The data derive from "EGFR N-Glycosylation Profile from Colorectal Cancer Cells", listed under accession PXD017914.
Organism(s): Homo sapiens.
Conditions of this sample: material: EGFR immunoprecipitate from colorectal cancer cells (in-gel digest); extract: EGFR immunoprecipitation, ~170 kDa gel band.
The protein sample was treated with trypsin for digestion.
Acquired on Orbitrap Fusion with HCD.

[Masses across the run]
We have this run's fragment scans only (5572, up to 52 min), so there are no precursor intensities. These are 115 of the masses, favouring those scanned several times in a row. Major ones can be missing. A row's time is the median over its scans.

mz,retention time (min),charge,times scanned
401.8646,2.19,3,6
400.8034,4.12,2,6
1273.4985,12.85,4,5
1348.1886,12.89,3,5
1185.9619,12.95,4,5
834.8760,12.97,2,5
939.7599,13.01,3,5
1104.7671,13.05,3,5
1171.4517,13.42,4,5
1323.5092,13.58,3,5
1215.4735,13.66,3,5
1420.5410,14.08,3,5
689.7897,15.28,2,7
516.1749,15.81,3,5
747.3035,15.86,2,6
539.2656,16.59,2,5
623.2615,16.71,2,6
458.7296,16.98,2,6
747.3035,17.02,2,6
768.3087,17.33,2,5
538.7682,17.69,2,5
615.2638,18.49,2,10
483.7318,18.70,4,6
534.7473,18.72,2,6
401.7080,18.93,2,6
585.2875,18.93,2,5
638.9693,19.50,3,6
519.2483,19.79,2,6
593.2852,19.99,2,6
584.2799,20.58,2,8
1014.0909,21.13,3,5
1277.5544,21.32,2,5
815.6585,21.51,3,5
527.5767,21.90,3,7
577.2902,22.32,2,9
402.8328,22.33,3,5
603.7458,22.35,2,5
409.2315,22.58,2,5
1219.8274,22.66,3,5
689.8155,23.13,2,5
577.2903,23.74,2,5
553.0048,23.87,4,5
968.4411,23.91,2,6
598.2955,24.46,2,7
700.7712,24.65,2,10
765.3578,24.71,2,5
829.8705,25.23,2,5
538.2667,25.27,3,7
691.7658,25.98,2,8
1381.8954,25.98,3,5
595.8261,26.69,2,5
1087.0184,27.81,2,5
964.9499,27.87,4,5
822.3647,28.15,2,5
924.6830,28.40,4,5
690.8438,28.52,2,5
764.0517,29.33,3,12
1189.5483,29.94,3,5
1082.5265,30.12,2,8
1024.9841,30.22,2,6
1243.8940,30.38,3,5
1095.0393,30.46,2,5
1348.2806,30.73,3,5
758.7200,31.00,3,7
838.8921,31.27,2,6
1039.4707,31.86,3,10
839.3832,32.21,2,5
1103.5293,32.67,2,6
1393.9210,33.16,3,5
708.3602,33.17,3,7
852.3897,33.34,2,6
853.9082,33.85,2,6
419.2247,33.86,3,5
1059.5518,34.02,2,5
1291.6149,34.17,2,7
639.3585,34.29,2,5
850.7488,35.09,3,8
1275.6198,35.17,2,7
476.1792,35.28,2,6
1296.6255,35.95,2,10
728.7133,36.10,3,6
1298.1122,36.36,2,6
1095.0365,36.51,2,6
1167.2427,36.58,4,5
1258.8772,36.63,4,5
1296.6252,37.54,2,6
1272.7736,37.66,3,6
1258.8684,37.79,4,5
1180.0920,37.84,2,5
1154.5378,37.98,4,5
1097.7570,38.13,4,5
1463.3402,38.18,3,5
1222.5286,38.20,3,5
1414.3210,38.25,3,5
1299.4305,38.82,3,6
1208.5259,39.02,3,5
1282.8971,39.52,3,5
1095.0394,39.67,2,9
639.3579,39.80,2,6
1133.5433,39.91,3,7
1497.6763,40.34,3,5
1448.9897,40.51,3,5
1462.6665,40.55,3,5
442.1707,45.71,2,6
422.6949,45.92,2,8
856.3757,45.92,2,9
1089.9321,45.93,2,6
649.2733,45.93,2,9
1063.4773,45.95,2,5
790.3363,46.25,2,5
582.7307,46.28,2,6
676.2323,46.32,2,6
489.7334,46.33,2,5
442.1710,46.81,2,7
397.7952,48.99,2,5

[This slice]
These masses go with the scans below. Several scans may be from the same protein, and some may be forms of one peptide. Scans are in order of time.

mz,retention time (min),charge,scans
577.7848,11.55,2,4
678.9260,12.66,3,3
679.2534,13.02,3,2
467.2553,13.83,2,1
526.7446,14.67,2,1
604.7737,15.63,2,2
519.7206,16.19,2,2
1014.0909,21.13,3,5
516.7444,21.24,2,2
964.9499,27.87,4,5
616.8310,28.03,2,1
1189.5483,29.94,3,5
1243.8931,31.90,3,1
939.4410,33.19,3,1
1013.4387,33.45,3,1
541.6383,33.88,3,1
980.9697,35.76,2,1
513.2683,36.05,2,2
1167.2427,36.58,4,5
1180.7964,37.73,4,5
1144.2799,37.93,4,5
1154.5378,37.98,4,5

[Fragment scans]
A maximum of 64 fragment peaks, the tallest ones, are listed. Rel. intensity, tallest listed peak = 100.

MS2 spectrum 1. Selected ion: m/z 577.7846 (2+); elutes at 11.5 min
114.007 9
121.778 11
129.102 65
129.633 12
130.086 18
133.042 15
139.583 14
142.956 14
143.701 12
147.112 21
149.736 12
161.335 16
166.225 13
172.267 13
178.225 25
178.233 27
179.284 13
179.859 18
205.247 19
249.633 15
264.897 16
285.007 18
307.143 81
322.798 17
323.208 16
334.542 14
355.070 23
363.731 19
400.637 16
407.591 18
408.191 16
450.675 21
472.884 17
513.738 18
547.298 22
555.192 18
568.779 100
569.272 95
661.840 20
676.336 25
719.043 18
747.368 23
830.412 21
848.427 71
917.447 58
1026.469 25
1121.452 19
Peak assignments: 147.112 [y1 +K] | 307.143 [y2 +C[Carbamidomethyl]] | 408.191 [y3 +T] | 1026.469 [y8] | 513.738 [y8^2] | 547.298 [b4] | 676.336 [b5 +E] | 747.368 [b6 +A] | 848.427 [b7 +T] | 129.102 [y1-H2O] | 130.086 [y1-NH3] | 830.412 [b7-H2O] | 568.779 [precursor-H2O^2] | 569.272 [precursor-NH3^2] | 133.042 [C(cam) immonium]
Potential peptides: {"KFRDEATC[Carbamidomethyl]K": "firm"}
Source protein: Epidermal growth factor receptor (EGFR, P00533)

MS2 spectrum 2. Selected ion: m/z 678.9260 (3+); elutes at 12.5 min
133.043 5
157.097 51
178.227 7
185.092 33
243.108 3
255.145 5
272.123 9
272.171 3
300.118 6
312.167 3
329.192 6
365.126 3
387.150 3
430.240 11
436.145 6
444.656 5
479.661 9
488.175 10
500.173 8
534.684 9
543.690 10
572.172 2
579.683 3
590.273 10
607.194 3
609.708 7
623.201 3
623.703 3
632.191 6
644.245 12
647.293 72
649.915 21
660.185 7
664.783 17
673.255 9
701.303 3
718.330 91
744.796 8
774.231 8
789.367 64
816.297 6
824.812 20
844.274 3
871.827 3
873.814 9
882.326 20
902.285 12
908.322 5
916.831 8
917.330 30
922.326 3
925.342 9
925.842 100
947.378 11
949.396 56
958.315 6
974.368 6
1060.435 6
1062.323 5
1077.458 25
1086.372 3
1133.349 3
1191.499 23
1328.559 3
Peak assignments: 272.171 [y2 +PR] | 329.192 [y3 +G] | 430.240 [y4 +T] | 590.273 [y5 +C[Carbamidomethyl]] | 647.293 [y6 +G] | 718.330 [y7 +A] | 789.367 [y8 +A] | 949.396 [y9 +C[Carbamidomethyl]] | 1077.458 [y10 +Q] | 1191.499 [y11 +N] | 1328.559 [y12 +H] | 664.783 [y12^2] | 744.796 [y13^2 +C[Carbamidomethyl]] | 824.812 [y14^2 +C[Carbamidomethyl]] | 882.326 [y15^2 +D] | 925.842 [y16^2 +S] | 974.368 [y17^2 +P] | 649.915 [y17^3] | 185.092 [b2 +SP] | 272.123 [b3 +S] | 387.150 [b4 +D] | 844.274 [b7 +C[Carbamidomethyl]C[Carbamidomethyl]H] | 958.315 [b8 +N] | 479.661 [b8^2] | 1086.372 [b9 +Q] | 543.690 [b9^2] | 623.703 [b10^2 +C[Carbamidomethyl]] | 255.145 [y2-NH3] | 312.167 [y3-NH3] | 701.303 [y7-NH3] | 1060.435 [y10-NH3] | 816.297 [y14-NH3^2] | 873.814 [y15-NH3^2] | 916.831 [y16-H2O^2] | 917.330 [y16-NH3^2] | 534.684 [b9-H2O^2] | 157.097 [a2] | 673.255 [precursor-NH3^3] | 243.108 [internal-NQ] | 300.118 [internal-PSD] | 572.172 [internal-C[Carbamidomethyl]C[Carbamidomethyl]HN] | 133.043 [C(cam) immonium]
Potential peptides: {"SPSDC[Carbamidomethyl]C[Carbamidomethyl]HNQC[Carbamidomethyl]AAGC[Carbamidomethyl]TGPR": "firm"}
Source protein: Epidermal growth factor receptor (EGFR, P00533)

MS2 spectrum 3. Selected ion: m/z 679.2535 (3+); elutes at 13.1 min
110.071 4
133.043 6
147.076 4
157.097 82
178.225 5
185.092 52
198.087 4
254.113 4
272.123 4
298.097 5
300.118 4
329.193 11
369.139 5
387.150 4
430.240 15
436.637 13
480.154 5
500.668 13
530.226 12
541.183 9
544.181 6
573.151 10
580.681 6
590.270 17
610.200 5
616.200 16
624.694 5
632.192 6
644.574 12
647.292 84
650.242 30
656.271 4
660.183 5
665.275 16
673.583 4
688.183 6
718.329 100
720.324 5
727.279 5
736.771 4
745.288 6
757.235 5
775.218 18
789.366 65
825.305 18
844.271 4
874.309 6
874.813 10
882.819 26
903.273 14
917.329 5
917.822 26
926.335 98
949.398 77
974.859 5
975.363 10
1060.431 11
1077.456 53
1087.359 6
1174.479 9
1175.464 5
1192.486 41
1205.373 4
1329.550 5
Compared with scan 2, the neutral mass is about 0.98 Da heavier. Recurring here: scan 2's y3, y4, y5, y6, y7, y8, y9 and y10. Shifted by that mass, divided by the ion's charge: scan 2's b8^2 to 480.154, b9 to 1087.359, b9^2 to 544.181, y11 to 1192.486, y12 to 1329.550.
Peak assignments: 329.193 [y3 +GPR] | 430.240 [y4 +T] | 590.270 [y5 +C[Carbamidomethyl]] | 647.292 [y6 +G] | 718.329 [y7 +A] | 789.366 [y8 +A] | 949.398 [y9 +C[Carbamidomethyl]] | 1077.456 [y10 +Q] | 1192.486 [y11 +N[Deamidated]] | 1329.550 [y12 +H] | 665.275 [y12^2] | 745.288 [y13^2 +C[Carbamidomethyl]] | 825.305 [y14^2 +C[Carbamidomethyl]] | 882.819 [y15^2 +D] | 926.335 [y16^2 +S] | 974.859 [y17^2 +P] | 650.242 [y17^3] | 185.092 [b2 +SP] | 272.123 [b3 +S] | 387.150 [b4 +D] | 844.271 [b7 +C[Carbamidomethyl]C[Carbamidomethyl]H] | 480.154 [b8^2 +N[Deamidated]] | 1087.359 [b9 +Q] | 544.181 [b9^2] | 1060.431 [y10-NH3] | 530.226 [y10-H2O^2] | 1174.479 [y11-H2O] | 1175.464 [y11-NH3] | 656.271 [y12-H2O^2] | 736.771 [y13-NH3^2] | 874.309 [y15-NH3^2] | 917.329 [y16-H2O^2] | 917.822 [y16-NH3^2] | 254.113 [b3-H2O] | 369.139 [b4-H2O] | 157.097 [a2] | 673.583 [precursor-NH3^3] | 298.097 [internal-C[Carbamidomethyl]H] | 300.118 [internal-PSD] | 541.183 [internal-C[Carbamidomethyl]HN[Deamidated]Q] | 573.151 [internal-DC[Carbamidomethyl]C[Carbamidomethyl]H] | 757.235 [internal-PSDC[Carbamidomethyl]C[Carbamidomethyl]H] | 110.071 [H immonium] | 133.043 [C(cam) immonium] | 874.813 [y15-NH3^2 iso1] | 975.363 [y17^2 iso1]
Potential peptides: {"SPSDC[Carbamidomethyl]C[Carbamidomethyl]HN[Deamidated]QC[Carbamidomethyl]AAGC[Carbamidomethyl]TGPR": "firm"}
Source protein: Epidermal growth factor receptor (EGFR, P00533)

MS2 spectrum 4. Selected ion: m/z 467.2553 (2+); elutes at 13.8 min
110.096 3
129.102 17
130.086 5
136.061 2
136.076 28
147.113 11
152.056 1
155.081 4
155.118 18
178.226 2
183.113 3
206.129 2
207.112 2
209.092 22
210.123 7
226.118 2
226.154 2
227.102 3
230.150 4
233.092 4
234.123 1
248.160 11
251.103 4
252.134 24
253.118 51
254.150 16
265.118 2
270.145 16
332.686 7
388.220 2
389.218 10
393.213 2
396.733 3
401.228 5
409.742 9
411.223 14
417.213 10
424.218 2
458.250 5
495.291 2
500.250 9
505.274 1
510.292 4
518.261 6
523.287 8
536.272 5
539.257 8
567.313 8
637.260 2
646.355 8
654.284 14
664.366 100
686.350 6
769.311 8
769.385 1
Peak assignments: 147.113 [y1 +K] | 664.366 [y5] | 332.686 [y5^2] | 155.118 [b1 +[Delta:H(2)C(2)]-K] | 270.145 [b2 +D] | 129.102 [y1-H2O] | 130.086 [y1-NH3] | 646.355 [y5-H2O] | 252.134 [b2-H2O] | 253.118 [b2-NH3] | 769.385 [b6-H2O] | 458.250 [precursor-H2O^2] | 389.218 [internal-IFQ] | 518.261 [internal-IFQE]
Potential peptides: {"[Delta:H(2)C(2)]-KDIFQEK": "speculative"}
Source protein: Guanine nucleotide-binding protein G(t) subunit alpha-3 (GNAT3, A8MTJ3), if the peptide is right

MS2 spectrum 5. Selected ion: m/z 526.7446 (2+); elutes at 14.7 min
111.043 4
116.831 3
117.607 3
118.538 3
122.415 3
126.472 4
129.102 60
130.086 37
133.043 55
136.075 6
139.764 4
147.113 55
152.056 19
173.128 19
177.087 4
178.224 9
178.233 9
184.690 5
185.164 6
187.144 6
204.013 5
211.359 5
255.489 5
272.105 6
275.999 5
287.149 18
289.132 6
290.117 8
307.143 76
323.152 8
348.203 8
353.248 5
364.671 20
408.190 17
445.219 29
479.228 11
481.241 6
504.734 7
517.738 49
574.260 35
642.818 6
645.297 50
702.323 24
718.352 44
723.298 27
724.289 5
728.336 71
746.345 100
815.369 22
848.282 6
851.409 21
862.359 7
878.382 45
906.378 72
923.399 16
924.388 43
Relative to scan 1, the neutral mass is about 102.08 Da lighter. Shared peaks include scan 1's y1, y2 and y3. Moved by the same mass: scan 1's b4 to 445.219 (b3 here), b5 to 574.260 (b4 here), b6 to 645.297 (b5 here), b7 to 746.345 (b6 here).
Peak assignments: 147.113 [y1 +K] | 307.143 [y2 +C[Carbamidomethyl]] | 408.190 [y3 +T] | 479.228 [y4 +A] | 723.298 [y6 +DE] | 445.219 [b3 +[Delta:H(2)C(2)]-FRD] | 574.260 [b4 +E] | 645.297 [b5 +A] | 323.152 [b5^2] | 746.345 [b6 +T] | 906.378 [b7 +C[Carbamidomethyl]] | 129.102 [y1-H2O] | 130.086 [y1-NH3] | 289.132 [y2-H2O] | 290.117 [y2-NH3] | 728.336 [b6-H2O] | 364.671 [b6-H2O^2] | 718.352 [a6] | 878.382 [a7] | 517.738 [precursor-H2O^2] | 133.043 [C(cam) immonium]
Potential peptides: {"[Delta:H(2)C(2)]-FRDEATC[Carbamidomethyl]K": "good"}
Source protein: Epidermal growth factor receptor (EGFR, P00533)

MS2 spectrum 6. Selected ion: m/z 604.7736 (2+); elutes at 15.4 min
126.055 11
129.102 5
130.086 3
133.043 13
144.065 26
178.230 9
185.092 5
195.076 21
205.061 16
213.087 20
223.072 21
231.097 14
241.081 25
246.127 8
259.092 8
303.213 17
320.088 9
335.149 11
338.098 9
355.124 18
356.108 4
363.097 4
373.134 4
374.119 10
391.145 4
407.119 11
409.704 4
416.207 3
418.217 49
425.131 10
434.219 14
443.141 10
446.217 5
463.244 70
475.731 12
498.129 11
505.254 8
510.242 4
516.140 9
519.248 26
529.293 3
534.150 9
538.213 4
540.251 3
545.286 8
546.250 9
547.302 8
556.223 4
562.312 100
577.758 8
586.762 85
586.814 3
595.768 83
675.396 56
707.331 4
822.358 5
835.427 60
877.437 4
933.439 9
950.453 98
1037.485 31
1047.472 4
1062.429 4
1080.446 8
Peak assignments: 303.213 [y2 +RK] | 463.244 [y3 +C[Carbamidomethyl]] | 562.312 [y4 +V] | 675.396 [y5 +L] | 835.427 [y6 +C[Carbamidomethyl]] | 418.217 [y6^2] | 950.453 [y7 +D] | 475.731 [y7^2] | 1037.485 [y8 +S] | 519.248 [y8^2] | 259.092 [b2 +[Acetyl]-ES] | 374.119 [b3 +D] | 534.150 [b4 +C[Carbamidomethyl]] | 1062.429 [b8] | 129.102 [y1-H2O] | 130.086 [y1-NH3] | 446.217 [y3-NH3] | 545.286 [y4-NH3] | 409.704 [y6-NH3^2] | 510.242 [y8-H2O^2] | 241.081 [b2-H2O] | 356.108 [b3-H2O] | 516.140 [b4-H2O] | 144.065 [a1] | 231.097 [a2] | 595.768 [precursor-H2O^2] | 363.097 [internal-SDC[Carbamidomethyl]] | 416.207 [internal-VC[Carbamidomethyl]R] | 529.293 [internal-LVC[Carbamidomethyl]R] | 133.043 [C(cam) immonium]
Potential peptides: {"[Acetyl]-ESDC[Carbamidomethyl]LVC[Carbamidomethyl]RK": "good"}
Source protein: Epidermal growth factor receptor (EGFR, P00533)

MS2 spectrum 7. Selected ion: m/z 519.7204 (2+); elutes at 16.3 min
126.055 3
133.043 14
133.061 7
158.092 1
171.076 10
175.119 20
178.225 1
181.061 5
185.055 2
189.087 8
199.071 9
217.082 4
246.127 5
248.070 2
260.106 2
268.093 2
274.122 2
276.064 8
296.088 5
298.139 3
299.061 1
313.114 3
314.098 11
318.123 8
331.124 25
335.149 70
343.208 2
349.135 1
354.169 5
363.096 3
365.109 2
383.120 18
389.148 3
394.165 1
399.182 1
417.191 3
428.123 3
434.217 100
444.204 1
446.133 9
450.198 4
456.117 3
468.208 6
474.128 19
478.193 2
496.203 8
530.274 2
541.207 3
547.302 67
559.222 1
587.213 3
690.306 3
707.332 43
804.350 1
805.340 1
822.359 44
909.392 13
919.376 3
Peak assignments: 175.119 [y1 +R] | 335.149 [y2 +C[Carbamidomethyl]] | 434.217 [y3 +V] | 547.302 [y4 +L] | 707.332 [y5 +C[Carbamidomethyl]] | 354.169 [y5^2] | 822.359 [y6 +D] | 909.392 [y7 +S] | 217.082 [b2 +ES] | 158.092 [y1-NH3] | 318.123 [y2-NH3] | 417.191 [y3-NH3] | 530.274 [y4-NH3] | 690.306 [y5-NH3] | 804.350 [y6-H2O] | 805.340 [y6-NH3] | 199.071 [b2-H2O] | 314.098 [b3-H2O] | 474.128 [b4-H2O] | 587.213 [b5-H2O] | 189.087 [a2] | 246.127 [internal-C[Carbamidomethyl]L-CO] | 248.070 [internal-DC[Carbamidomethyl]-CO] | 260.106 [internal-VC[Carbamidomethyl]] | 274.122 [internal-C[Carbamidomethyl]L] | 276.064 [internal-DC[Carbamidomethyl]] | 363.096 [internal-SDC[Carbamidomethyl]] | 389.148 [internal-DC[Carbamidomethyl]L] | 133.043 [C(cam) immonium]
Potential peptides: {"ESDC[Carbamidomethyl]LVC[Carbamidomethyl]R": "firm"}
Source protein: Epidermal growth factor receptor (EGFR, P00533)

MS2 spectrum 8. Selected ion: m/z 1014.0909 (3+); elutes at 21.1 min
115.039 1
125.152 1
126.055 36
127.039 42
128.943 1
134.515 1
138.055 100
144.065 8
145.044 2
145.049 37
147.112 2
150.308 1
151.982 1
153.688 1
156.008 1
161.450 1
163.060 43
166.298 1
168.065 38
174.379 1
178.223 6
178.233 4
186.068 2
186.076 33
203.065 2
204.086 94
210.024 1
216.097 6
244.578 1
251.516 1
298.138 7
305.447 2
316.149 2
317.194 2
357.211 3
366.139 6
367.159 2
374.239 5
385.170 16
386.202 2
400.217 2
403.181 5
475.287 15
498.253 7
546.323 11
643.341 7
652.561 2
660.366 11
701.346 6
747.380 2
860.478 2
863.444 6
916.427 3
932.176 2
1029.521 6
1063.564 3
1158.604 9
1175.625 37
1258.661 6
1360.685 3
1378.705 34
Peak assignments: 147.112 [y1 +K] | 374.239 [y3 +NI] | 475.287 [y4 +T] | 546.323 [y5 +A] | 660.366 [y6 +N] | 860.478 [y8 +SI] | 203.065 [b2 +DS] | 316.149 [b3 +L] | 403.181 [b4 +S] | 701.346 [b7 +INA] | 916.427 [b9 +TN] | 1029.521 [b10 +I] | 357.211 [y3-NH3] | 643.341 [y6-NH3] | 298.138 [b3-H2O] | 385.170 [b4-H2O] | 498.253 [b5-H2O] | 138.055 [oxonium HexNAc fragment] | 144.065 [oxonium HexNAc fragment] | 168.065 [oxonium HexNAc-2H2O] | 186.076 [oxonium HexNAc-H2O] | 204.086 [oxonium HexNAc] | 366.139 [oxonium HexHexNAc] | 1175.625 [Y0] | 1378.705 [Y1] | 216.097 [internal-TN] | 386.202 [internal-SINA] | 400.217 [internal-INAT]
Potential peptides: {"DSLSIN[Glycan:HexNAc2Hex9]ATNIK": "good"}
Source protein: Epidermal growth factor receptor (EGFR, P00533)

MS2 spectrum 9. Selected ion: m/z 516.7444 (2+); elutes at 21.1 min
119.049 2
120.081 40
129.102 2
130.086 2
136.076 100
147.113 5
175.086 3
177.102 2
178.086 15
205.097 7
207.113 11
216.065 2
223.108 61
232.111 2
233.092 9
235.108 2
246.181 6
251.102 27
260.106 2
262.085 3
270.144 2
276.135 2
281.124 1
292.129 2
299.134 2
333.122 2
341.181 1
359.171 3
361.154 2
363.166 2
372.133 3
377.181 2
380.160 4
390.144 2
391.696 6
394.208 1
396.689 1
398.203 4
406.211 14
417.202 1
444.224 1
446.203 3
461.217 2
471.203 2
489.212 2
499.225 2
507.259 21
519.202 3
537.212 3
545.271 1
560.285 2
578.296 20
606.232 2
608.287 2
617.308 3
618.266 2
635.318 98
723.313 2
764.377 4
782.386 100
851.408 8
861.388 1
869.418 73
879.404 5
Peak assignments: 147.113 [y1 +K] | 246.181 [y2 +V] | 406.211 [y3 +C[Carbamidomethyl]] | 507.259 [y4 +T] | 578.296 [y5 +A] | 635.318 [y6 +G] | 782.386 [y7 +F] | 391.696 [y7^2] | 869.418 [y8 +S] | 251.102 [b2 +YS] | 129.102 [y1-H2O] | 130.086 [y1-NH3] | 560.285 [y5-H2O] | 617.308 [y6-H2O] | 764.377 [y7-H2O] | 851.408 [y8-H2O] | 233.092 [b2-H2O] | 380.160 [b3-H2O] | 223.108 [a2] | 177.102 [internal-FG-CO] | 205.097 [internal-FG] | 207.113 [internal-SF-CO] | 232.111 [internal-C[Carbamidomethyl]V-CO] | 235.108 [internal-SF] | 260.106 [internal-C[Carbamidomethyl]V] | 262.085 [internal-TC[Carbamidomethyl]] | 276.135 [internal-FGA] | 292.129 [internal-SFG] | 333.122 [internal-ATC[Carbamidomethyl]] | 361.154 [internal-TC[Carbamidomethyl]V] | 363.166 [internal-SFGA] | 377.181 [internal-FGAT] | 390.144 [internal-GATC[Carbamidomethyl]] | 120.081 [F immonium] | 136.076 [Y immonium]
Potential peptides: {"YSFGATC[Carbamidomethyl]VK": "firm"}
Source protein: Epidermal growth factor receptor (EGFR, P00533)

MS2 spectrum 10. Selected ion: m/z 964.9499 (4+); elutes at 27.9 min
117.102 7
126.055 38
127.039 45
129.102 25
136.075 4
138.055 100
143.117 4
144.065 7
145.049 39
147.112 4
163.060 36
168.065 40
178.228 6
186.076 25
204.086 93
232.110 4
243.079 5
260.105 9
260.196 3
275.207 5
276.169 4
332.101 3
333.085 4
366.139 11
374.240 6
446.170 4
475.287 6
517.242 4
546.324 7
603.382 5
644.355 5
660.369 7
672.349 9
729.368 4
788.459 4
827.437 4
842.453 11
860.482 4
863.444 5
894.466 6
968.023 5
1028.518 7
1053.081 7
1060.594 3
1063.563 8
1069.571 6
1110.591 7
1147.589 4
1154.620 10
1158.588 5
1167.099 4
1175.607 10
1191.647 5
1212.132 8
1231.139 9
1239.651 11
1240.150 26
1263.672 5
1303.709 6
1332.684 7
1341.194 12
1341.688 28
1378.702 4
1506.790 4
Peak assignments: 147.112 [y1 +K] | 260.196 [y2 +I] | 374.240 [y3 +N] | 475.287 [y4 +T] | 546.324 [y5 +A] | 660.369 [y6 +N] | 860.482 [y8 +SI] | 1060.594 [y10 +SL] | 672.349 [b6] | 729.368 [b7 +G] | 842.453 [b8 +I] | 1028.518 [b10 +GE] | 129.102 [y1-H2O] | 1158.588 [y11-NH3] | 1167.099 [y22-NH3^2] | 644.355 [a6] | 138.055 [oxonium HexNAc fragment] | 144.065 [oxonium HexNAc fragment] | 168.065 [oxonium HexNAc-2H2O] | 186.076 [oxonium HexNAc-H2O] | 204.086 [oxonium HexNAc] | 366.139 [oxonium HexHexNAc] | 894.466 [Y1^3] | 1239.651 [Y0^2] | 1341.194 [Y1^2] | 232.110 [internal-VC[Carbamidomethyl]-CO] | 260.105 [internal-VC[Carbamidomethyl]] | 276.169 [internal-FK] | 332.101 [internal-C[Carbamidomethyl]NG] | 1240.150 [Y0^2 iso1] | 1341.688 [Y1^2 iso1]
Potential peptides: {"KVC[Carbamidomethyl]NGIGIGEFKDSLSIN[Glycan:HexNAc2Hex6]ATNIK": "good"}
Source protein: Epidermal growth factor receptor (EGFR, P00533)

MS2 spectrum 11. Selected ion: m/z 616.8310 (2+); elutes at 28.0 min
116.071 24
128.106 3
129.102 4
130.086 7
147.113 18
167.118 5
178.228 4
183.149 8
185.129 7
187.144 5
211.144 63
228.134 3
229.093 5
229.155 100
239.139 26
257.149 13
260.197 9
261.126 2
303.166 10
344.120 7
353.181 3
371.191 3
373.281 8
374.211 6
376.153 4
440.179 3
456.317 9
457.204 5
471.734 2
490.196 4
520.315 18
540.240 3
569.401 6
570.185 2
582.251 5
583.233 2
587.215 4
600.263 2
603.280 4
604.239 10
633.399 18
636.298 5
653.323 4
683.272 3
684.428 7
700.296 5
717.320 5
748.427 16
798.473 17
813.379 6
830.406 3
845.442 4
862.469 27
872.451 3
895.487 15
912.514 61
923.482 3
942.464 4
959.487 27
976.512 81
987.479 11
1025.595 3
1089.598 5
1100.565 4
Peak assignments: 147.113 [y1 +K] | 260.197 [y2 +I] | 373.281 [y3 +L] | 520.315 [y4 +M[Oxidation]] | 633.399 [y5 +I] | 748.427 [y6 +D] | 862.469 [y7 +N] | 976.512 [y8 +N] | 1089.598 [y9 +L] | 257.149 [b2 +[Acetyl]-TL] | 371.191 [b3 +N] | 600.263 [b5 +ND] | 129.102 [y1-H2O] | 130.086 [y1-NH3] | 456.317 [y4-CH4SO] | 569.401 [y5-CH4SO] | 684.428 [y6-CH4SO] | 798.473 [y7-CH4SO] | 845.442 [y7-NH3] | 912.514 [y8-CH4SO] | 959.487 [y8-NH3] | 1025.595 [y9-CH4SO] | 239.139 [b2-H2O] | 353.181 [b3-H2O] | 582.251 [b5-H2O] | 583.233 [b5-NH3] | 116.071 [a1] | 229.155 [a2] | 228.134 [internal-LN] | 229.093 [internal-NN] | 261.126 [internal-IM[Oxidation]] | 344.120 [internal-NND] | 374.211 [internal-IM[Oxidation]L] | 376.153 [internal-DIM[Oxidation]] | 457.204 [internal-LNND] | 490.196 [internal-NDIM[Oxidation]]
Potential peptides: {"[Acetyl]-TLNNDIM[Oxidation]LIK": "fair"}
Source protein: Serine protease 1 (PRSS1, P00760, Bos taurus), a common contaminant, if the peptide is right

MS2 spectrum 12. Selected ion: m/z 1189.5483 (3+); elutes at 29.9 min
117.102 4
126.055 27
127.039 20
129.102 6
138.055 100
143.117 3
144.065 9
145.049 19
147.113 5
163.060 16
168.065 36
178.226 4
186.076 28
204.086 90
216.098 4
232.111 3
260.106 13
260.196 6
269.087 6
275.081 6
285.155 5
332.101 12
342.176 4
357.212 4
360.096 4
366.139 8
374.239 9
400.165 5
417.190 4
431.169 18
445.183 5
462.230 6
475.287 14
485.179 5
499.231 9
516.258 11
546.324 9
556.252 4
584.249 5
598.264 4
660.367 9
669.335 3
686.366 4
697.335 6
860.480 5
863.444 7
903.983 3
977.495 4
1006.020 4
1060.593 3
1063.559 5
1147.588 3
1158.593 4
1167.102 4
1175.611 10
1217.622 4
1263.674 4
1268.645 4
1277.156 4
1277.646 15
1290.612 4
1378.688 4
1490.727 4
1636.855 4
Peak assignments: 147.113 [y1 +K] | 260.196 [y2 +I] | 374.239 [y3 +N] | 475.287 [y4 +T] | 546.324 [y5 +A] | 660.367 [y6 +N] | 860.480 [y8 +SI] | 1060.593 [y10 +SL] | 1636.855 [y15] | 903.983 [y17^2 +GI] | 260.106 [b2 +VC[Carbamidomethyl]] | 431.169 [b4 +NG] | 1290.612 [b12] | 1490.727 [b14 +SL] | 129.102 [y1-H2O] | 357.212 [y3-NH3] | 1158.593 [y11-NH3] | 584.249 [b6-NH3] | 697.335 [b7-NH3] | 232.111 [a2] | 138.055 [oxonium HexNAc fragment] | 144.065 [oxonium HexNAc fragment] | 168.065 [oxonium HexNAc-2H2O] | 186.076 [oxonium HexNAc-H2O] | 204.086 [oxonium HexNAc] | 366.139 [oxonium HexHexNAc] | 1277.156 [Y1^2] | 1378.688 [Y2^2] | 216.098 [internal-TN] | 275.081 [internal-C[Carbamidomethyl]N] | 285.155 [internal-NGI] | 332.101 [internal-C[Carbamidomethyl]NG] | 342.176 [internal-NGIG] | 445.183 [internal-C[Carbamidomethyl]NGI]
Potential peptides: {"VC[Carbamidomethyl]NGIGIGEFKDSLSIN[Glycan:HexNAc2Hex5]ATNIK": "good"}
Source protein: Epidermal growth factor receptor (EGFR, P00533)

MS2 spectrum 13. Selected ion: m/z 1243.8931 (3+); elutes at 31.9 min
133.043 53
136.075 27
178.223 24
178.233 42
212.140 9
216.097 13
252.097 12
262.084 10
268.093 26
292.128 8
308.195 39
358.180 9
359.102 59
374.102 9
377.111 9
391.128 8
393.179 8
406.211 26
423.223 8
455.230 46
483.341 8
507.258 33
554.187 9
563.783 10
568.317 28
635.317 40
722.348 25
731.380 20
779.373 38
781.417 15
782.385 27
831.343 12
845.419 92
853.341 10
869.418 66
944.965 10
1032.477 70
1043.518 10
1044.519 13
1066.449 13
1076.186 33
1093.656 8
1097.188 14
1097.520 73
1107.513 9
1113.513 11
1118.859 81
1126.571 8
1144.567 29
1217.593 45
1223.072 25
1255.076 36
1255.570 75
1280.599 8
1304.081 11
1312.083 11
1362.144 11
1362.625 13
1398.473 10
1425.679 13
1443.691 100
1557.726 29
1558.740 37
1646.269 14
Against scan 9, this peptide measures about 2697.18 Da heavier. The peaks in common include scan 9's y3, y4, y6, y7 and y8.
Peak assignments: 406.211 [y3 +C[Carbamidomethyl]VK] | 507.258 [y4 +T] | 635.317 [y6 +GA] | 782.385 [y7 +F] | 869.418 [y8 +S] | 1032.477 [y9 +Y] | 1217.593 [y11 +GK] | 1443.691 [y13 +PE] | 722.348 [y13^2] | 1557.726 [y14 +N] | 779.373 [y14^2] | 1255.076 [y22^2] | 1312.083 [y23^2 +N] | 377.111 [b3 +DTC[Carbamidomethyl]] | 831.343 [b7] | 1425.679 [y13-H2O] | 1223.072 [y22-CH4SO^2] | 359.102 [b3-H2O] | 292.128 [internal-SFG] | 308.195 [internal-PPL] | 358.180 [internal-PLM[Oxidation]] | 391.128 [internal-QM[Oxidation]D] | 393.179 [internal-TYQ] | 455.230 [internal-PPLM[Oxidation]] | 554.187 [internal-YQM[Oxidation]D] | 568.317 [internal-PPLM[Oxidation]L] | 731.380 [internal-PPLM[Oxidation]LY] | 133.043 [C(cam) immonium] | 136.075 [Y immonium] | 1255.570 [y22^2 iso1] | 1558.740 [y14 iso1]
Potential peptides: {"DTC[Carbamidomethyl]PPLM[Oxidation]LYNPTTYQM[Oxidation]DVNPEGKYSFGATC[Carbamidomethyl]VK": "good"}
Source protein: Epidermal growth factor receptor (EGFR, P00533)

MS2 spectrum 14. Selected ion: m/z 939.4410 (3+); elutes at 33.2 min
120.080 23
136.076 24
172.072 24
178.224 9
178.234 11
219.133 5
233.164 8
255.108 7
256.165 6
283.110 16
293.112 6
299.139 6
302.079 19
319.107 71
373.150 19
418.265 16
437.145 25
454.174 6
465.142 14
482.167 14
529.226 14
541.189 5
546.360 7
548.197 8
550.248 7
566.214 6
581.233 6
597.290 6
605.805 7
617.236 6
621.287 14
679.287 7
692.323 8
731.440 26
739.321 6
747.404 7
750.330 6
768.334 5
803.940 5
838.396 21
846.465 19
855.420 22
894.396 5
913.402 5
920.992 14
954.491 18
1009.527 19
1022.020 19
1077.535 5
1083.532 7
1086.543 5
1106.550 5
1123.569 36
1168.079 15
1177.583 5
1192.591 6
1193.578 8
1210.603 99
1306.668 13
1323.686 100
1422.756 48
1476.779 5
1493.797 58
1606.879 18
Peak assignments: 418.265 [y4] | 546.360 [y5 +K] | 731.440 [y7 +AN] | 846.465 [y8 +D] | 1009.527 [y9 +Y] | 1123.569 [y10 +N] | 1210.603 [y11 +S] | 605.805 [y11^2] | 1323.686 [y12 +L] | 1422.756 [y13 +V] | 1493.797 [y14 +A] | 747.404 [y14^2] | 1606.879 [y15 +L] | 803.940 [y15^2] | 920.992 [y17^2 +YA] | 1022.020 [y19^2 +N[Deamidated]S] | 1086.543 [y20^2 +E] | 1168.079 [y21^2 +Y] | 172.072 [b2 +GN] | 319.107 [b3 +M[Oxidation]] | 482.167 [b4 +Y] | 1106.550 [y10-NH3] | 1192.591 [y11-H2O] | 1193.578 [y11-NH3] | 597.290 [y11-NH3^2] | 1306.668 [y12-NH3] | 1476.779 [y14-NH3] | 1077.535 [y20-H2O^2] | 255.108 [b3-CH4SO] | 302.079 [b3-NH3] | 465.142 [b4-NH3] | 581.233 [b5-CH4SO] | 454.174 [a4] | 256.165 [internal-ALA] | 293.112 [internal-YE] | 136.076 [Y immonium]
Potential peptides: {"GNM[Oxidation]YYEN[Deamidated]SYALAVLSNYDANKTGLK": "good"}
Source protein: Epidermal growth factor receptor (EGFR, P00533)

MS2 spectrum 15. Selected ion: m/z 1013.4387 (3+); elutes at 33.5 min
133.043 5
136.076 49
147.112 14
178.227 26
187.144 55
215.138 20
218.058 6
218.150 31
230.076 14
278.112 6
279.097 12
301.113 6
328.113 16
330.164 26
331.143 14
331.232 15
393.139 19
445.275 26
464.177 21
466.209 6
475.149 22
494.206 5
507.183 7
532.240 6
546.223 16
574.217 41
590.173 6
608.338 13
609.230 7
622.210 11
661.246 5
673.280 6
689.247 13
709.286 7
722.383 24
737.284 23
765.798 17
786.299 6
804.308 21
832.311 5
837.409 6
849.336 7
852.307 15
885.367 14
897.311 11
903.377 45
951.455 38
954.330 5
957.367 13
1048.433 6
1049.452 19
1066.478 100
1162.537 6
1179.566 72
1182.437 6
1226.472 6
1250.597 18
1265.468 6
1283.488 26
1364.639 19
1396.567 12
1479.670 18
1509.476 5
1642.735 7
Peak assignments: 147.112 [y1 +K] | 218.150 [y2 +A] | 331.232 [y3 +L] | 445.275 [y4 +N] | 608.338 [y5 +Y] | 722.383 [y6 +N] | 837.409 [y7 +D] | 951.455 [y8 +N] | 1066.478 [y9 +D] | 1179.566 [y10 +L] | 1250.597 [y11 +A] | 1364.639 [y12 +N] | 1479.670 [y13 +D] | 1642.735 [y14 +Y] | 215.138 [b2 +TL] | 330.164 [b3 +D] | 804.308 [b7] | 903.377 [b8 +V] | 1226.472 [b10 +YC[Carbamidomethyl]] | 1283.488 [b11 +G] | 1396.567 [b12 +I] | 1049.452 [y9-NH3] | 1162.537 [y10-NH3] | 786.299 [b7-H2O] | 885.367 [b8-H2O] | 1048.433 [b9-H2O] | 1265.468 [b11-H2O] | 187.144 [a2] | 218.058 [internal-C[Carbamidomethyl]G] | 230.076 [internal-DN] | 278.112 [internal-NY] | 279.097 [internal-YD] | 301.113 [internal-DNA] | 328.113 [internal-DPD] | 331.143 [internal-C[Carbamidomethyl]GI] | 393.139 [internal-YDN] | 464.177 [internal-YDNA] | 475.149 [internal-PDDM[Oxidation]] | 494.206 [internal-YC[Carbamidomethyl]GI] | 507.183 [internal-NDNY] | 574.217 [internal-PDDM[Oxidation]V] | 737.284 [internal-PDDM[Oxidation]VY] | 133.043 [C(cam) immonium] | 136.076 [Y immonium]
Potential peptides: {"TLDPDDM[Oxidation]VYC[Carbamidomethyl]GIYDNALDNDNYNLAK": "firm"}
Source protein: Glycogen debranching enzyme (AGL, P35573)

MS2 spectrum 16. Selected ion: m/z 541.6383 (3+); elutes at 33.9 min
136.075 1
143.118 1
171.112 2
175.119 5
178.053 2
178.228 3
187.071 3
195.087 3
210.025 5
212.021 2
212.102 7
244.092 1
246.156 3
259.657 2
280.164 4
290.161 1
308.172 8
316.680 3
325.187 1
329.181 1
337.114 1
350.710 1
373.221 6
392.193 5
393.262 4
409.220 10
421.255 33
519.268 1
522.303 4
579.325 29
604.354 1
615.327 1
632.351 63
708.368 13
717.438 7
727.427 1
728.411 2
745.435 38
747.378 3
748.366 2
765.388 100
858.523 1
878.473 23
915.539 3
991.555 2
Peak assignments: 175.119 [y1 +R] | 246.156 [y2 +A] | 409.220 [y3 +Y] | 522.303 [y4 +I] | 579.325 [y5 +G] | 708.368 [y6 +E] | 765.388 [y7 +G] | 878.473 [y8 +L] | 991.555 [y9 +L] | 195.087 [b2 +HG] | 308.172 [b3 +L] | 421.255 [b4 +I] | 259.657 [b5^2 +P] | 632.351 [b6 +N] | 316.680 [b6^2] | 745.435 [b7 +L] | 373.221 [b7^2] | 858.523 [b8 +L] | 915.539 [b9 +G] | 392.193 [y3-NH3] | 747.378 [y7-H2O] | 748.366 [y7-NH3] | 615.327 [b6-NH3] | 727.427 [b7-H2O] | 728.411 [b7-NH3] | 393.262 [a4] | 604.354 [a6] | 717.438 [a7] | 143.118 [internal-GL-CO] | 171.112 [internal-GL] | 187.071 [internal-GE] | 212.102 [internal-PN] | 244.092 [internal-GEG] | 325.187 [internal-IPN] | 136.075 [Y immonium]
Potential peptides: {"HGLIPNLLGEGIYAR": "firm"}
Source protein: Glycogen debranching enzyme (AGL, P35573)

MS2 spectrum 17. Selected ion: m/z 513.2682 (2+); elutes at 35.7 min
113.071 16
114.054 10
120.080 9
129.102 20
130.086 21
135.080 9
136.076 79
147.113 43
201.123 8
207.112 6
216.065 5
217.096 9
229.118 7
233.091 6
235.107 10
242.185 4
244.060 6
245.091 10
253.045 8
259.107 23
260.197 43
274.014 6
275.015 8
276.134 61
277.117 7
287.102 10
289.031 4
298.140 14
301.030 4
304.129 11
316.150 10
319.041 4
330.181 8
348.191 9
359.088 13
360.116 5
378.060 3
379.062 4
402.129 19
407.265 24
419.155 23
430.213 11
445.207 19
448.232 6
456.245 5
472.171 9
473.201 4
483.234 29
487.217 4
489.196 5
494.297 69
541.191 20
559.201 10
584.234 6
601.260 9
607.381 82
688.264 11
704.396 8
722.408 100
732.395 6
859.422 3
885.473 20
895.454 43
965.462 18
Peak assignments: 147.113 [y1 +K] | 260.197 [y2 +L] | 407.265 [y3 +F] | 494.297 [y4 +S] | 607.381 [y5 +L] | 722.408 [y6 +D] | 885.473 [y7 +Y] | 304.129 [b2 +[Delta:H(2)C(2)]-NY] | 419.155 [b3 +D] | 129.102 [y1-H2O] | 130.086 [y1-NH3] | 242.185 [y2-H2O] | 704.396 [y6-H2O] | 287.102 [b2-NH3] | 402.129 [b3-NH3] | 601.260 [b5-H2O] | 113.071 [a1] | 276.134 [a2] | 201.123 [internal-LS] | 207.112 [internal-SF-CO] | 217.096 [internal-SF-H2O] | 229.118 [internal-DL] | 235.107 [internal-SF] | 298.140 [internal-DLS-H2O] | 316.150 [internal-DLS] | 330.181 [internal-LSF-H2O] | 348.191 [internal-LSF] | 120.080 [F immonium] | 136.076 [Y immonium]
Potential peptides: {"[Delta:H(2)C(2)]-NYDLSFLK": "fair"}
Source protein: Epidermal growth factor receptor (EGFR, P00533), if the peptide is right

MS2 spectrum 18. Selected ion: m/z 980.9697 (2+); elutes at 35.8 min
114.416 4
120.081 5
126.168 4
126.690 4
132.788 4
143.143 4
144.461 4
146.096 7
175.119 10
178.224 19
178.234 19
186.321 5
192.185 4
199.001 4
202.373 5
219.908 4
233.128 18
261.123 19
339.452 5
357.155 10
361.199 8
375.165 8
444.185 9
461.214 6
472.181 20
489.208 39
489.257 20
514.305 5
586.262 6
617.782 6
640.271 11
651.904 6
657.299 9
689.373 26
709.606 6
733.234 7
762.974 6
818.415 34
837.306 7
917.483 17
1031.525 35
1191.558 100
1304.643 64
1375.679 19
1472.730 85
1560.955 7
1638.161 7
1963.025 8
Peak assignments: 175.119 [y1 +R] | 361.199 [y2 +W] | 489.257 [y3 +Q] | 689.373 [y5 +SI] | 818.415 [y6 +E] | 917.483 [y7 +V] | 1031.525 [y8 +N] | 1191.558 [y9 +C[Carbamidomethyl]] | 1304.643 [y10 +L] | 1375.679 [y11 +A] | 1472.730 [y12 +P] | 261.123 [b2 +[Delta:H(2)C(2)]-FS] | 375.165 [b3 +N] | 489.208 [b4 +N] | 586.262 [b5 +P] | 657.299 [b6 +A] | 357.155 [b3-H2O] | 472.181 [b4-NH3] | 640.271 [b6-NH3] | 146.096 [a1] | 233.128 [a2] | 461.214 [a4] | 120.081 [F immonium]
Potential peptides: {"[Delta:H(2)C(2)]-FSNNPALC[Carbamidomethyl]NVESIQWR": "fair"}
Source protein: Epidermal growth factor receptor (EGFR, P00533), if the peptide is right

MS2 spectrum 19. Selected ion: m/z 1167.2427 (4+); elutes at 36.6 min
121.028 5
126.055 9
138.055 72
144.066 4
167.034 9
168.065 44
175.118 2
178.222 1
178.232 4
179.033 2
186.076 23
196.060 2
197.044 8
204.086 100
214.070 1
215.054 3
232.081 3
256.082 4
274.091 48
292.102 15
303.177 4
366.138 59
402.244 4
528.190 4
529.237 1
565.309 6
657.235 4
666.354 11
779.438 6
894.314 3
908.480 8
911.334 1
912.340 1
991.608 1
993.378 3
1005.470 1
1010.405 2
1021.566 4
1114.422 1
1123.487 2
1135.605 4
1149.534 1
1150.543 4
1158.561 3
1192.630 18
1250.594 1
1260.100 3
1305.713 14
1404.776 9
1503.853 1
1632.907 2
Peak assignments: none made
Potential peptides: none found

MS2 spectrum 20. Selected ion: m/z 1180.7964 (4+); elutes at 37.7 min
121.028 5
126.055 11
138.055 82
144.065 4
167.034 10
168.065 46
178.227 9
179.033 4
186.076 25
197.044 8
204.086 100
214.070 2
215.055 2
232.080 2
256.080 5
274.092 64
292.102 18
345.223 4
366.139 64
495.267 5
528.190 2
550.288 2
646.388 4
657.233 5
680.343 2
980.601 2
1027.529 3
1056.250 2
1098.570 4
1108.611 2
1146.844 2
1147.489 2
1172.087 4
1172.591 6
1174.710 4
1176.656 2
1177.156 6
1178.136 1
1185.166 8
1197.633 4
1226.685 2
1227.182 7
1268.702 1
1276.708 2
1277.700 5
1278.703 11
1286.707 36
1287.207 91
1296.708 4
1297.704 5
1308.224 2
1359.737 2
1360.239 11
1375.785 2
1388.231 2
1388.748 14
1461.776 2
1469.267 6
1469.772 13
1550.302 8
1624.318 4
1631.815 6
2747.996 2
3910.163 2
Peak assignments: 345.223 [y3 +GLR] | 646.388 [y6 +TSL] | 495.267 [b4] | 680.343 [b6 +GQ] | 1027.529 [b9 +FSL] | 1098.570 [b10 +A] | 1197.633 [b11 +V] | 1296.708 [b12 +V] | 1278.703 [b12-H2O] | 1268.702 [a12] | 138.055 [oxonium HexNAc fragment] | 144.065 [oxonium HexNAc fragment] | 168.065 [oxonium HexNAc-2H2O] | 186.076 [oxonium HexNAc-H2O] | 204.086 [oxonium HexNAc] | 274.092 [oxonium NeuAc-H2O] | 292.102 [oxonium NeuAc] | 366.139 [oxonium HexHexNAc] | 528.190 [oxonium Hex2HexNAc] | 657.233 [oxonium HexHexNAcNeuAc] | 1185.166 [Y0^2] | 1286.707 [Y1^2] | 1359.737 [Y1+Fuc^2] | 1388.231 [Y2^2] | 1469.267 [Y3^2] | 1550.302 [Y4^2] | 1287.207 [Y1^2 iso1] | 1297.704 [b12 iso1] | 1469.772 [Y3^2 iso1]
Potential peptides: {"TKQHGQFSLAVVSLN[Glycan:HexNAc4Hex5Fuc1NeuAc2]ITSLGLR": "good"}
Source protein: Epidermal growth factor receptor (EGFR, P00533)

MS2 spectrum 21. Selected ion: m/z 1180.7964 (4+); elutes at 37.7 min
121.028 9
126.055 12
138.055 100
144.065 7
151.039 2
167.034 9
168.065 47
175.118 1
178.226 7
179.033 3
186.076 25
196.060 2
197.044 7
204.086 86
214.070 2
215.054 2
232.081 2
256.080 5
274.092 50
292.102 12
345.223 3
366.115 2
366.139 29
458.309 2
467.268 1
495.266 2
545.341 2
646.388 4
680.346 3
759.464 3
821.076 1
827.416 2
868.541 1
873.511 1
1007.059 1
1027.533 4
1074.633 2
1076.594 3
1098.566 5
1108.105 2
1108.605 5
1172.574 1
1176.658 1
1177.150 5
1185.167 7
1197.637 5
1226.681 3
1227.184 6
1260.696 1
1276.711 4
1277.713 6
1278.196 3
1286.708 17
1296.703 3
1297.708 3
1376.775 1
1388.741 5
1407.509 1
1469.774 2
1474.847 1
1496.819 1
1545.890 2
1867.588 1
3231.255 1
Peak assignments: 175.118 [y1 +R] | 345.223 [y3 +GL] | 458.309 [y4 +L] | 545.341 [y5 +S] | 646.388 [y6 +T] | 759.464 [y7 +I] | 873.511 [y8 +N] | 495.266 [b4] | 680.346 [b6 +GQ] | 827.416 [b7 +F] | 1027.533 [b9 +SL] | 1098.566 [b10 +A] | 1197.637 [b11 +V] | 1296.703 [b12 +V] | 1496.819 [b14 +SL] | 138.055 [oxonium HexNAc fragment] | 144.065 [oxonium HexNAc fragment] | 168.065 [oxonium HexNAc-2H2O] | 186.076 [oxonium HexNAc-H2O] | 204.086 [oxonium HexNAc] | 366.139 [oxonium HexHexNAc] | 1185.167 [Y0^2] | 1286.708 [Y1^2] | 1297.708 [b12 iso1]
Potential peptides: {"TKQHGQFSLAVVSLNITSLGLR plus an N-glycan near 2351 Da; its composition is open": "good"}
Source protein: Epidermal growth factor receptor (EGFR, P00533)

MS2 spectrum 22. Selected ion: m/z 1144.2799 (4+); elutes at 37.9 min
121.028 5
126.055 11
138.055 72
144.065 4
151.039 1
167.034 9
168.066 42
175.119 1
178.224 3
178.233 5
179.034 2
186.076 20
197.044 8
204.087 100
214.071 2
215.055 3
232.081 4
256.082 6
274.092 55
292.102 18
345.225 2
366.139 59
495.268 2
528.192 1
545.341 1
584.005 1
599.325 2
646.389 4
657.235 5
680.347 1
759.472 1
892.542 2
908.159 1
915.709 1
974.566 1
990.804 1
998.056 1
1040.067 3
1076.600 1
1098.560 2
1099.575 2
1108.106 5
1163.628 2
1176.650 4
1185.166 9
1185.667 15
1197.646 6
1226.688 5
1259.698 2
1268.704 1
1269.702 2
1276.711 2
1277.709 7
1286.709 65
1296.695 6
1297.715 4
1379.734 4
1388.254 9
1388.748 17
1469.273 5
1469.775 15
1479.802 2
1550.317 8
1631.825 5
Peak assignments: 175.119 [y1 +R] | 345.225 [y3 +GL] | 545.341 [y5 +SL] | 646.389 [y6 +T] | 759.472 [y7 +I] | 495.268 [b4] | 680.347 [b6 +GQ] | 1098.560 [b10] | 1197.646 [b11 +V] | 599.325 [b11^2] | 1296.695 [b12 +V] | 998.056 [y19-NH3^2] | 1479.802 [b14-NH3] | 1268.704 [a12] | 138.055 [oxonium HexNAc fragment] | 144.065 [oxonium HexNAc fragment] | 168.066 [oxonium HexNAc-2H2O] | 186.076 [oxonium HexNAc-H2O] | 204.087 [oxonium HexNAc] | 274.092 [oxonium NeuAc-H2O] | 292.102 [oxonium NeuAc] | 366.139 [oxonium HexHexNAc] | 528.192 [oxonium Hex2HexNAc] | 657.235 [oxonium HexHexNAcNeuAc] | 1185.166 [Y0^2] | 1286.709 [Y1^2] | 1388.254 [Y2^2] | 1469.273 [Y3^2] | 1185.667 [Y0^2 iso1] | 1269.702 [a12 iso1] | 1388.748 [Y2^2 iso1] | 1469.775 [Y3^2 iso1]
Potential peptides: {"TKQHGQFSLAVVSLN[Glycan:HexNAc4Hex5NeuAc2]ITSLGLR": "good"}
Source protein: Epidermal growth factor receptor (EGFR, P00533)

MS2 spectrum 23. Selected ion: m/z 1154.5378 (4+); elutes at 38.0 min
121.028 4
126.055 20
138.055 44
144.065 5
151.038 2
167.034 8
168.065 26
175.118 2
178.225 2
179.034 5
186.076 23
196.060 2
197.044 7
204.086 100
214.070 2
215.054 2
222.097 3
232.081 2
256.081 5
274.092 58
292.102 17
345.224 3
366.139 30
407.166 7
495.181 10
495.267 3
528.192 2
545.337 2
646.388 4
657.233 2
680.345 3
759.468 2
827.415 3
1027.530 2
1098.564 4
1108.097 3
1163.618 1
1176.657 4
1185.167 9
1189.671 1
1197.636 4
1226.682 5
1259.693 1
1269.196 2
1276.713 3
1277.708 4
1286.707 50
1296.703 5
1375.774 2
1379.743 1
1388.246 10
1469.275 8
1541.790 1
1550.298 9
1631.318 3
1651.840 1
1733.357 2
Peak assignments: 175.118 [y1 +R] | 345.224 [y3 +GL] | 545.337 [y5 +SL] | 646.388 [y6 +T] | 759.468 [y7 +I] | 495.267 [b4] | 680.345 [b6 +GQ] | 827.415 [b7 +F] | 1027.530 [b9 +SL] | 1098.564 [b10 +A] | 1197.636 [b11 +V] | 1296.703 [b12 +V] | 138.055 [oxonium HexNAc fragment] | 144.065 [oxonium HexNAc fragment] | 168.065 [oxonium HexNAc-2H2O] | 186.076 [oxonium HexNAc-H2O] | 204.086 [oxonium HexNAc] | 274.092 [oxonium NeuAc-H2O] | 292.102 [oxonium NeuAc] | 366.139 [oxonium HexHexNAc] | 528.192 [oxonium Hex2HexNAc] | 657.233 [oxonium HexHexNAcNeuAc] | 1185.167 [Y0^2] | 1286.707 [Y1^2] | 1388.246 [Y2^2] | 1469.275 [Y3^2] | 1550.298 [Y4^2] | 1631.318 [Y5^2]
Potential peptides: {"TKQHGQFSLAVVSLN[Glycan:HexNAc5Hex4NeuAc2]ITSLGLR": "good"}
Source protein: Epidermal growth factor receptor (EGFR, P00533)

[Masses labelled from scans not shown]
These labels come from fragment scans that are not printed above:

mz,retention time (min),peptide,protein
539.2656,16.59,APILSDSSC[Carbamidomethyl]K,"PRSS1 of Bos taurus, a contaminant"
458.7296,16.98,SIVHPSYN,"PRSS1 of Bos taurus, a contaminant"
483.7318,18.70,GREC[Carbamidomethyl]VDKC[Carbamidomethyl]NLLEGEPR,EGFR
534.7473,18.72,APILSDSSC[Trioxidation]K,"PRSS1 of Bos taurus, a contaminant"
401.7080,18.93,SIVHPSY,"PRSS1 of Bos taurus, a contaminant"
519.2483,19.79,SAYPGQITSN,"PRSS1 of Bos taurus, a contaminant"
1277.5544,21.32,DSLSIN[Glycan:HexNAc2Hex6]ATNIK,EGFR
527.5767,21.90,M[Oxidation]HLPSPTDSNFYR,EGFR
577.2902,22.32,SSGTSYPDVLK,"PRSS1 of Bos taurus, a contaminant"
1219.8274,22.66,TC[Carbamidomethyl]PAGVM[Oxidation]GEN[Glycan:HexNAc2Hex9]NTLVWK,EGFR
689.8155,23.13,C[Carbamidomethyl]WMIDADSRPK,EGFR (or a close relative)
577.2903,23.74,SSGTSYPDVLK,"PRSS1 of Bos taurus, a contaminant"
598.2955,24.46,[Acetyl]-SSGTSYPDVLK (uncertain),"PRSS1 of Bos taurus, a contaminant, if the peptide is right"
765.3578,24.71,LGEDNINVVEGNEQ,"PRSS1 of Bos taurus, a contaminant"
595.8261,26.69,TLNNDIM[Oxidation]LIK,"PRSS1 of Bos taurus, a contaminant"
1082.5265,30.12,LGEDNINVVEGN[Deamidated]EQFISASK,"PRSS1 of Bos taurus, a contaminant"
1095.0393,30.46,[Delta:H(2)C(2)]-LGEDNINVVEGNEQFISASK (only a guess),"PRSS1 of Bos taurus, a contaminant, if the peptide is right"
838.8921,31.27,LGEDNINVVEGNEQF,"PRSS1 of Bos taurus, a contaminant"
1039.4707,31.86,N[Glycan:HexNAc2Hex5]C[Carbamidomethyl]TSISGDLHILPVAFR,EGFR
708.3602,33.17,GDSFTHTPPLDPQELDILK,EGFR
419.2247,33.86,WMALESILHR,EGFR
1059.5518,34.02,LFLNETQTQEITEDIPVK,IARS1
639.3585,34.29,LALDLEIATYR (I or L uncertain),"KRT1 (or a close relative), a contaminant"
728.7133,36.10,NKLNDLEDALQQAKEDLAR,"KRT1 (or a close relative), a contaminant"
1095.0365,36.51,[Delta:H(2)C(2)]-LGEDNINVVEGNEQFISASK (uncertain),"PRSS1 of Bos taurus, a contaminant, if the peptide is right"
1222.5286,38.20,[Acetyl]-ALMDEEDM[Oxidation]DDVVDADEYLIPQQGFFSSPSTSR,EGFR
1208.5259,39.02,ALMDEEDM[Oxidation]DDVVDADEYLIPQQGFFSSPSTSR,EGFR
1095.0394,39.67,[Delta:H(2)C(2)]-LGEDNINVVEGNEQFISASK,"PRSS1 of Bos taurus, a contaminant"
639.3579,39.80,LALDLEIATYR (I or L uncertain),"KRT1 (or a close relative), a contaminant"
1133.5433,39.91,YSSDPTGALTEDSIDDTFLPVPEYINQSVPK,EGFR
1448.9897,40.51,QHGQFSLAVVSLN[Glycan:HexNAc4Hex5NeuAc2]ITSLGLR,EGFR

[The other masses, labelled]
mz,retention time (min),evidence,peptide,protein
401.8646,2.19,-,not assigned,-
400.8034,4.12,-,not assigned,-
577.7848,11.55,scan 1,KFRDEATC[Carbamidomethyl]K,EGFR
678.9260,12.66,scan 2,SPSDC[Carbamidomethyl]C[Carbamidomethyl]HNQC[Carbamidomethyl]AAGC[Carbamidomethyl]TGPR,EGFR
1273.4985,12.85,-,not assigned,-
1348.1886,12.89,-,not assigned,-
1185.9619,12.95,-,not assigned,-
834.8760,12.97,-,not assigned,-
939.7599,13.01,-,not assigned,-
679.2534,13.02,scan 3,SPSDC[Carbamidomethyl]C[Carbamidomethyl]HN[Deamidated]QC[Carbamidomethyl]AAGC[Carbamidomethyl]TGPR,EGFR
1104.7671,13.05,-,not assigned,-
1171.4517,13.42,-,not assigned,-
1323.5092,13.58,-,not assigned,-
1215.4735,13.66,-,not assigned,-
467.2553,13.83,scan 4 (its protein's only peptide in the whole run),[Delta:H(2)C(2)]-KDIFQEK (only a guess),"GNAT3, if the peptide is right (rests on one peptide)"
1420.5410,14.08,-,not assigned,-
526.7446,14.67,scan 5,[Delta:H(2)C(2)]-FRDEATC[Carbamidomethyl]K,EGFR
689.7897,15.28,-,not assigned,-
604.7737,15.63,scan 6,[Acetyl]-ESDC[Carbamidomethyl]LVC[Carbamidomethyl]RK,EGFR
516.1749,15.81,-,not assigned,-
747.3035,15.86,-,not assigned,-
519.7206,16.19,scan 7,ESDC[Carbamidomethyl]LVC[Carbamidomethyl]R,EGFR
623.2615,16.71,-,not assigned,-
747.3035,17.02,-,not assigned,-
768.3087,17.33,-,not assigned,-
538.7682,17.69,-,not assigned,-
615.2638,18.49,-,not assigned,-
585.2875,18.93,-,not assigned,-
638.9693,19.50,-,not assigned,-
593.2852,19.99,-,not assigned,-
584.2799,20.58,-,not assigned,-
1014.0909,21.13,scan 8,DSLSIN[Glycan:HexNAc2Hex9]ATNIK,EGFR
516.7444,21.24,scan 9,YSFGATC[Carbamidomethyl]VK,EGFR
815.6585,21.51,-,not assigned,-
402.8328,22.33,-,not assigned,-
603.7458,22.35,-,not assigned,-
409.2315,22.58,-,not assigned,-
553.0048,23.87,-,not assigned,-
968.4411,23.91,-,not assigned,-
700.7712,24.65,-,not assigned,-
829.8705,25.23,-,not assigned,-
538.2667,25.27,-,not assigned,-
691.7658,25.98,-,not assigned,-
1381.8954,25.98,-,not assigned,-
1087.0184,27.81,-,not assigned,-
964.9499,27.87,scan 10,KVC[Carbamidomethyl]NGIGIGEFKDSLSIN[Glycan:HexNAc2Hex6]ATNIK,EGFR
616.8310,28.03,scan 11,[Acetyl]-TLNNDIM[Oxidation]LIK (uncertain),"PRSS1 of Bos taurus, a contaminant, if the peptide is right"
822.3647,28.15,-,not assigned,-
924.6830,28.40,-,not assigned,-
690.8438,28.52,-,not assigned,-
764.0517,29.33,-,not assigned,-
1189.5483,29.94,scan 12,VC[Carbamidomethyl]NGIGIGEFKDSLSIN[Glycan:HexNAc2Hex5]ATNIK,EGFR
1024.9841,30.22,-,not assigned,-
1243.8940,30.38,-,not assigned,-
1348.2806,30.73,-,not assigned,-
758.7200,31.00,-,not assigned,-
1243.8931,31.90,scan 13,DTC[Carbamidomethyl]PPLM[Oxidation]LYNPTTYQM[Oxidation]DVNPEGKYSFGATC[Carbamidomethyl]VK,EGFR
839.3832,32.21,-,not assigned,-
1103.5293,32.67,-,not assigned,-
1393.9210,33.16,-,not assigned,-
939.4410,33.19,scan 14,GNM[Oxidation]YYEN[Deamidated]SYALAVLSNYDANKTGLK,EGFR
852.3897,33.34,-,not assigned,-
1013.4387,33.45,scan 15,TLDPDDM[Oxidation]VYC[Carbamidomethyl]GIYDNALDNDNYNLAK,AGL
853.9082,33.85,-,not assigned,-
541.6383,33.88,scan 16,HGLIPNLLGEGIYAR,AGL
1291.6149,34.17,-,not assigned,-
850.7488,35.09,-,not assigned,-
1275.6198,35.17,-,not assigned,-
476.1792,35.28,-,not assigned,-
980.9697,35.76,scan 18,[Delta:H(2)C(2)]-FSNNPALC[Carbamidomethyl]NVESIQWR (uncertain),"EGFR, if the peptide is right"
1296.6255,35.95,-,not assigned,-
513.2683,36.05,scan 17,[Delta:H(2)C(2)]-NYDLSFLK (uncertain),"EGFR, if the peptide is right"
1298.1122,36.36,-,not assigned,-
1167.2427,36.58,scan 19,not assigned,-
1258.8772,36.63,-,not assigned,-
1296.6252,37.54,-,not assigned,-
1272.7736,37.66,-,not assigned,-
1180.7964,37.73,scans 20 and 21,TKQHGQFSLAVVSLN[Glycan:HexNAc4Hex5Fuc1NeuAc2]ITSLGLR,EGFR
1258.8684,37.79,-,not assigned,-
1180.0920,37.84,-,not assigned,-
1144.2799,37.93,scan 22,TKQHGQFSLAVVSLN[Glycan:HexNAc4Hex5NeuAc2]ITSLGLR,EGFR
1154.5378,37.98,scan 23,TKQHGQFSLAVVSLN[Glycan:HexNAc5Hex4NeuAc2]ITSLGLR,EGFR
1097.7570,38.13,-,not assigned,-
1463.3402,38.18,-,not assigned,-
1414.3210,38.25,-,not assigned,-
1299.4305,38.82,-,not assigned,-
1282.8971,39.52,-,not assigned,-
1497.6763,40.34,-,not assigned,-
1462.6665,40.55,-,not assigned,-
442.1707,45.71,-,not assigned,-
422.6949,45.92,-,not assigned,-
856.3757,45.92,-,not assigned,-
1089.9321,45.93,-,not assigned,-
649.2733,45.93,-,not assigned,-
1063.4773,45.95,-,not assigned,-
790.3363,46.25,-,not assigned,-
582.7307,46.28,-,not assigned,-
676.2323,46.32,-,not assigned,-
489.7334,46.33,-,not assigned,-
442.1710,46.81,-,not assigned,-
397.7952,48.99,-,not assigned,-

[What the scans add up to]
- Scans 1, 2, 3, 5, 6, 7, 8, 9, 10, 12, 13, 14, 20, 21, 22 and 23: 12 peptides of Epidermal growth factor receptor (EGFR, P00533). These scans cover residues 109-133, 227-293, 335-357 and 430-451 of its 1210 residues. Scans 17 and 18 may belong here too.
- Scans 15 and 16: 2 peptides of Glycogen debranching enzyme (AGL, P35573). These scans cover residues 1133-1147 and 1416-1441 of its 1532 residues.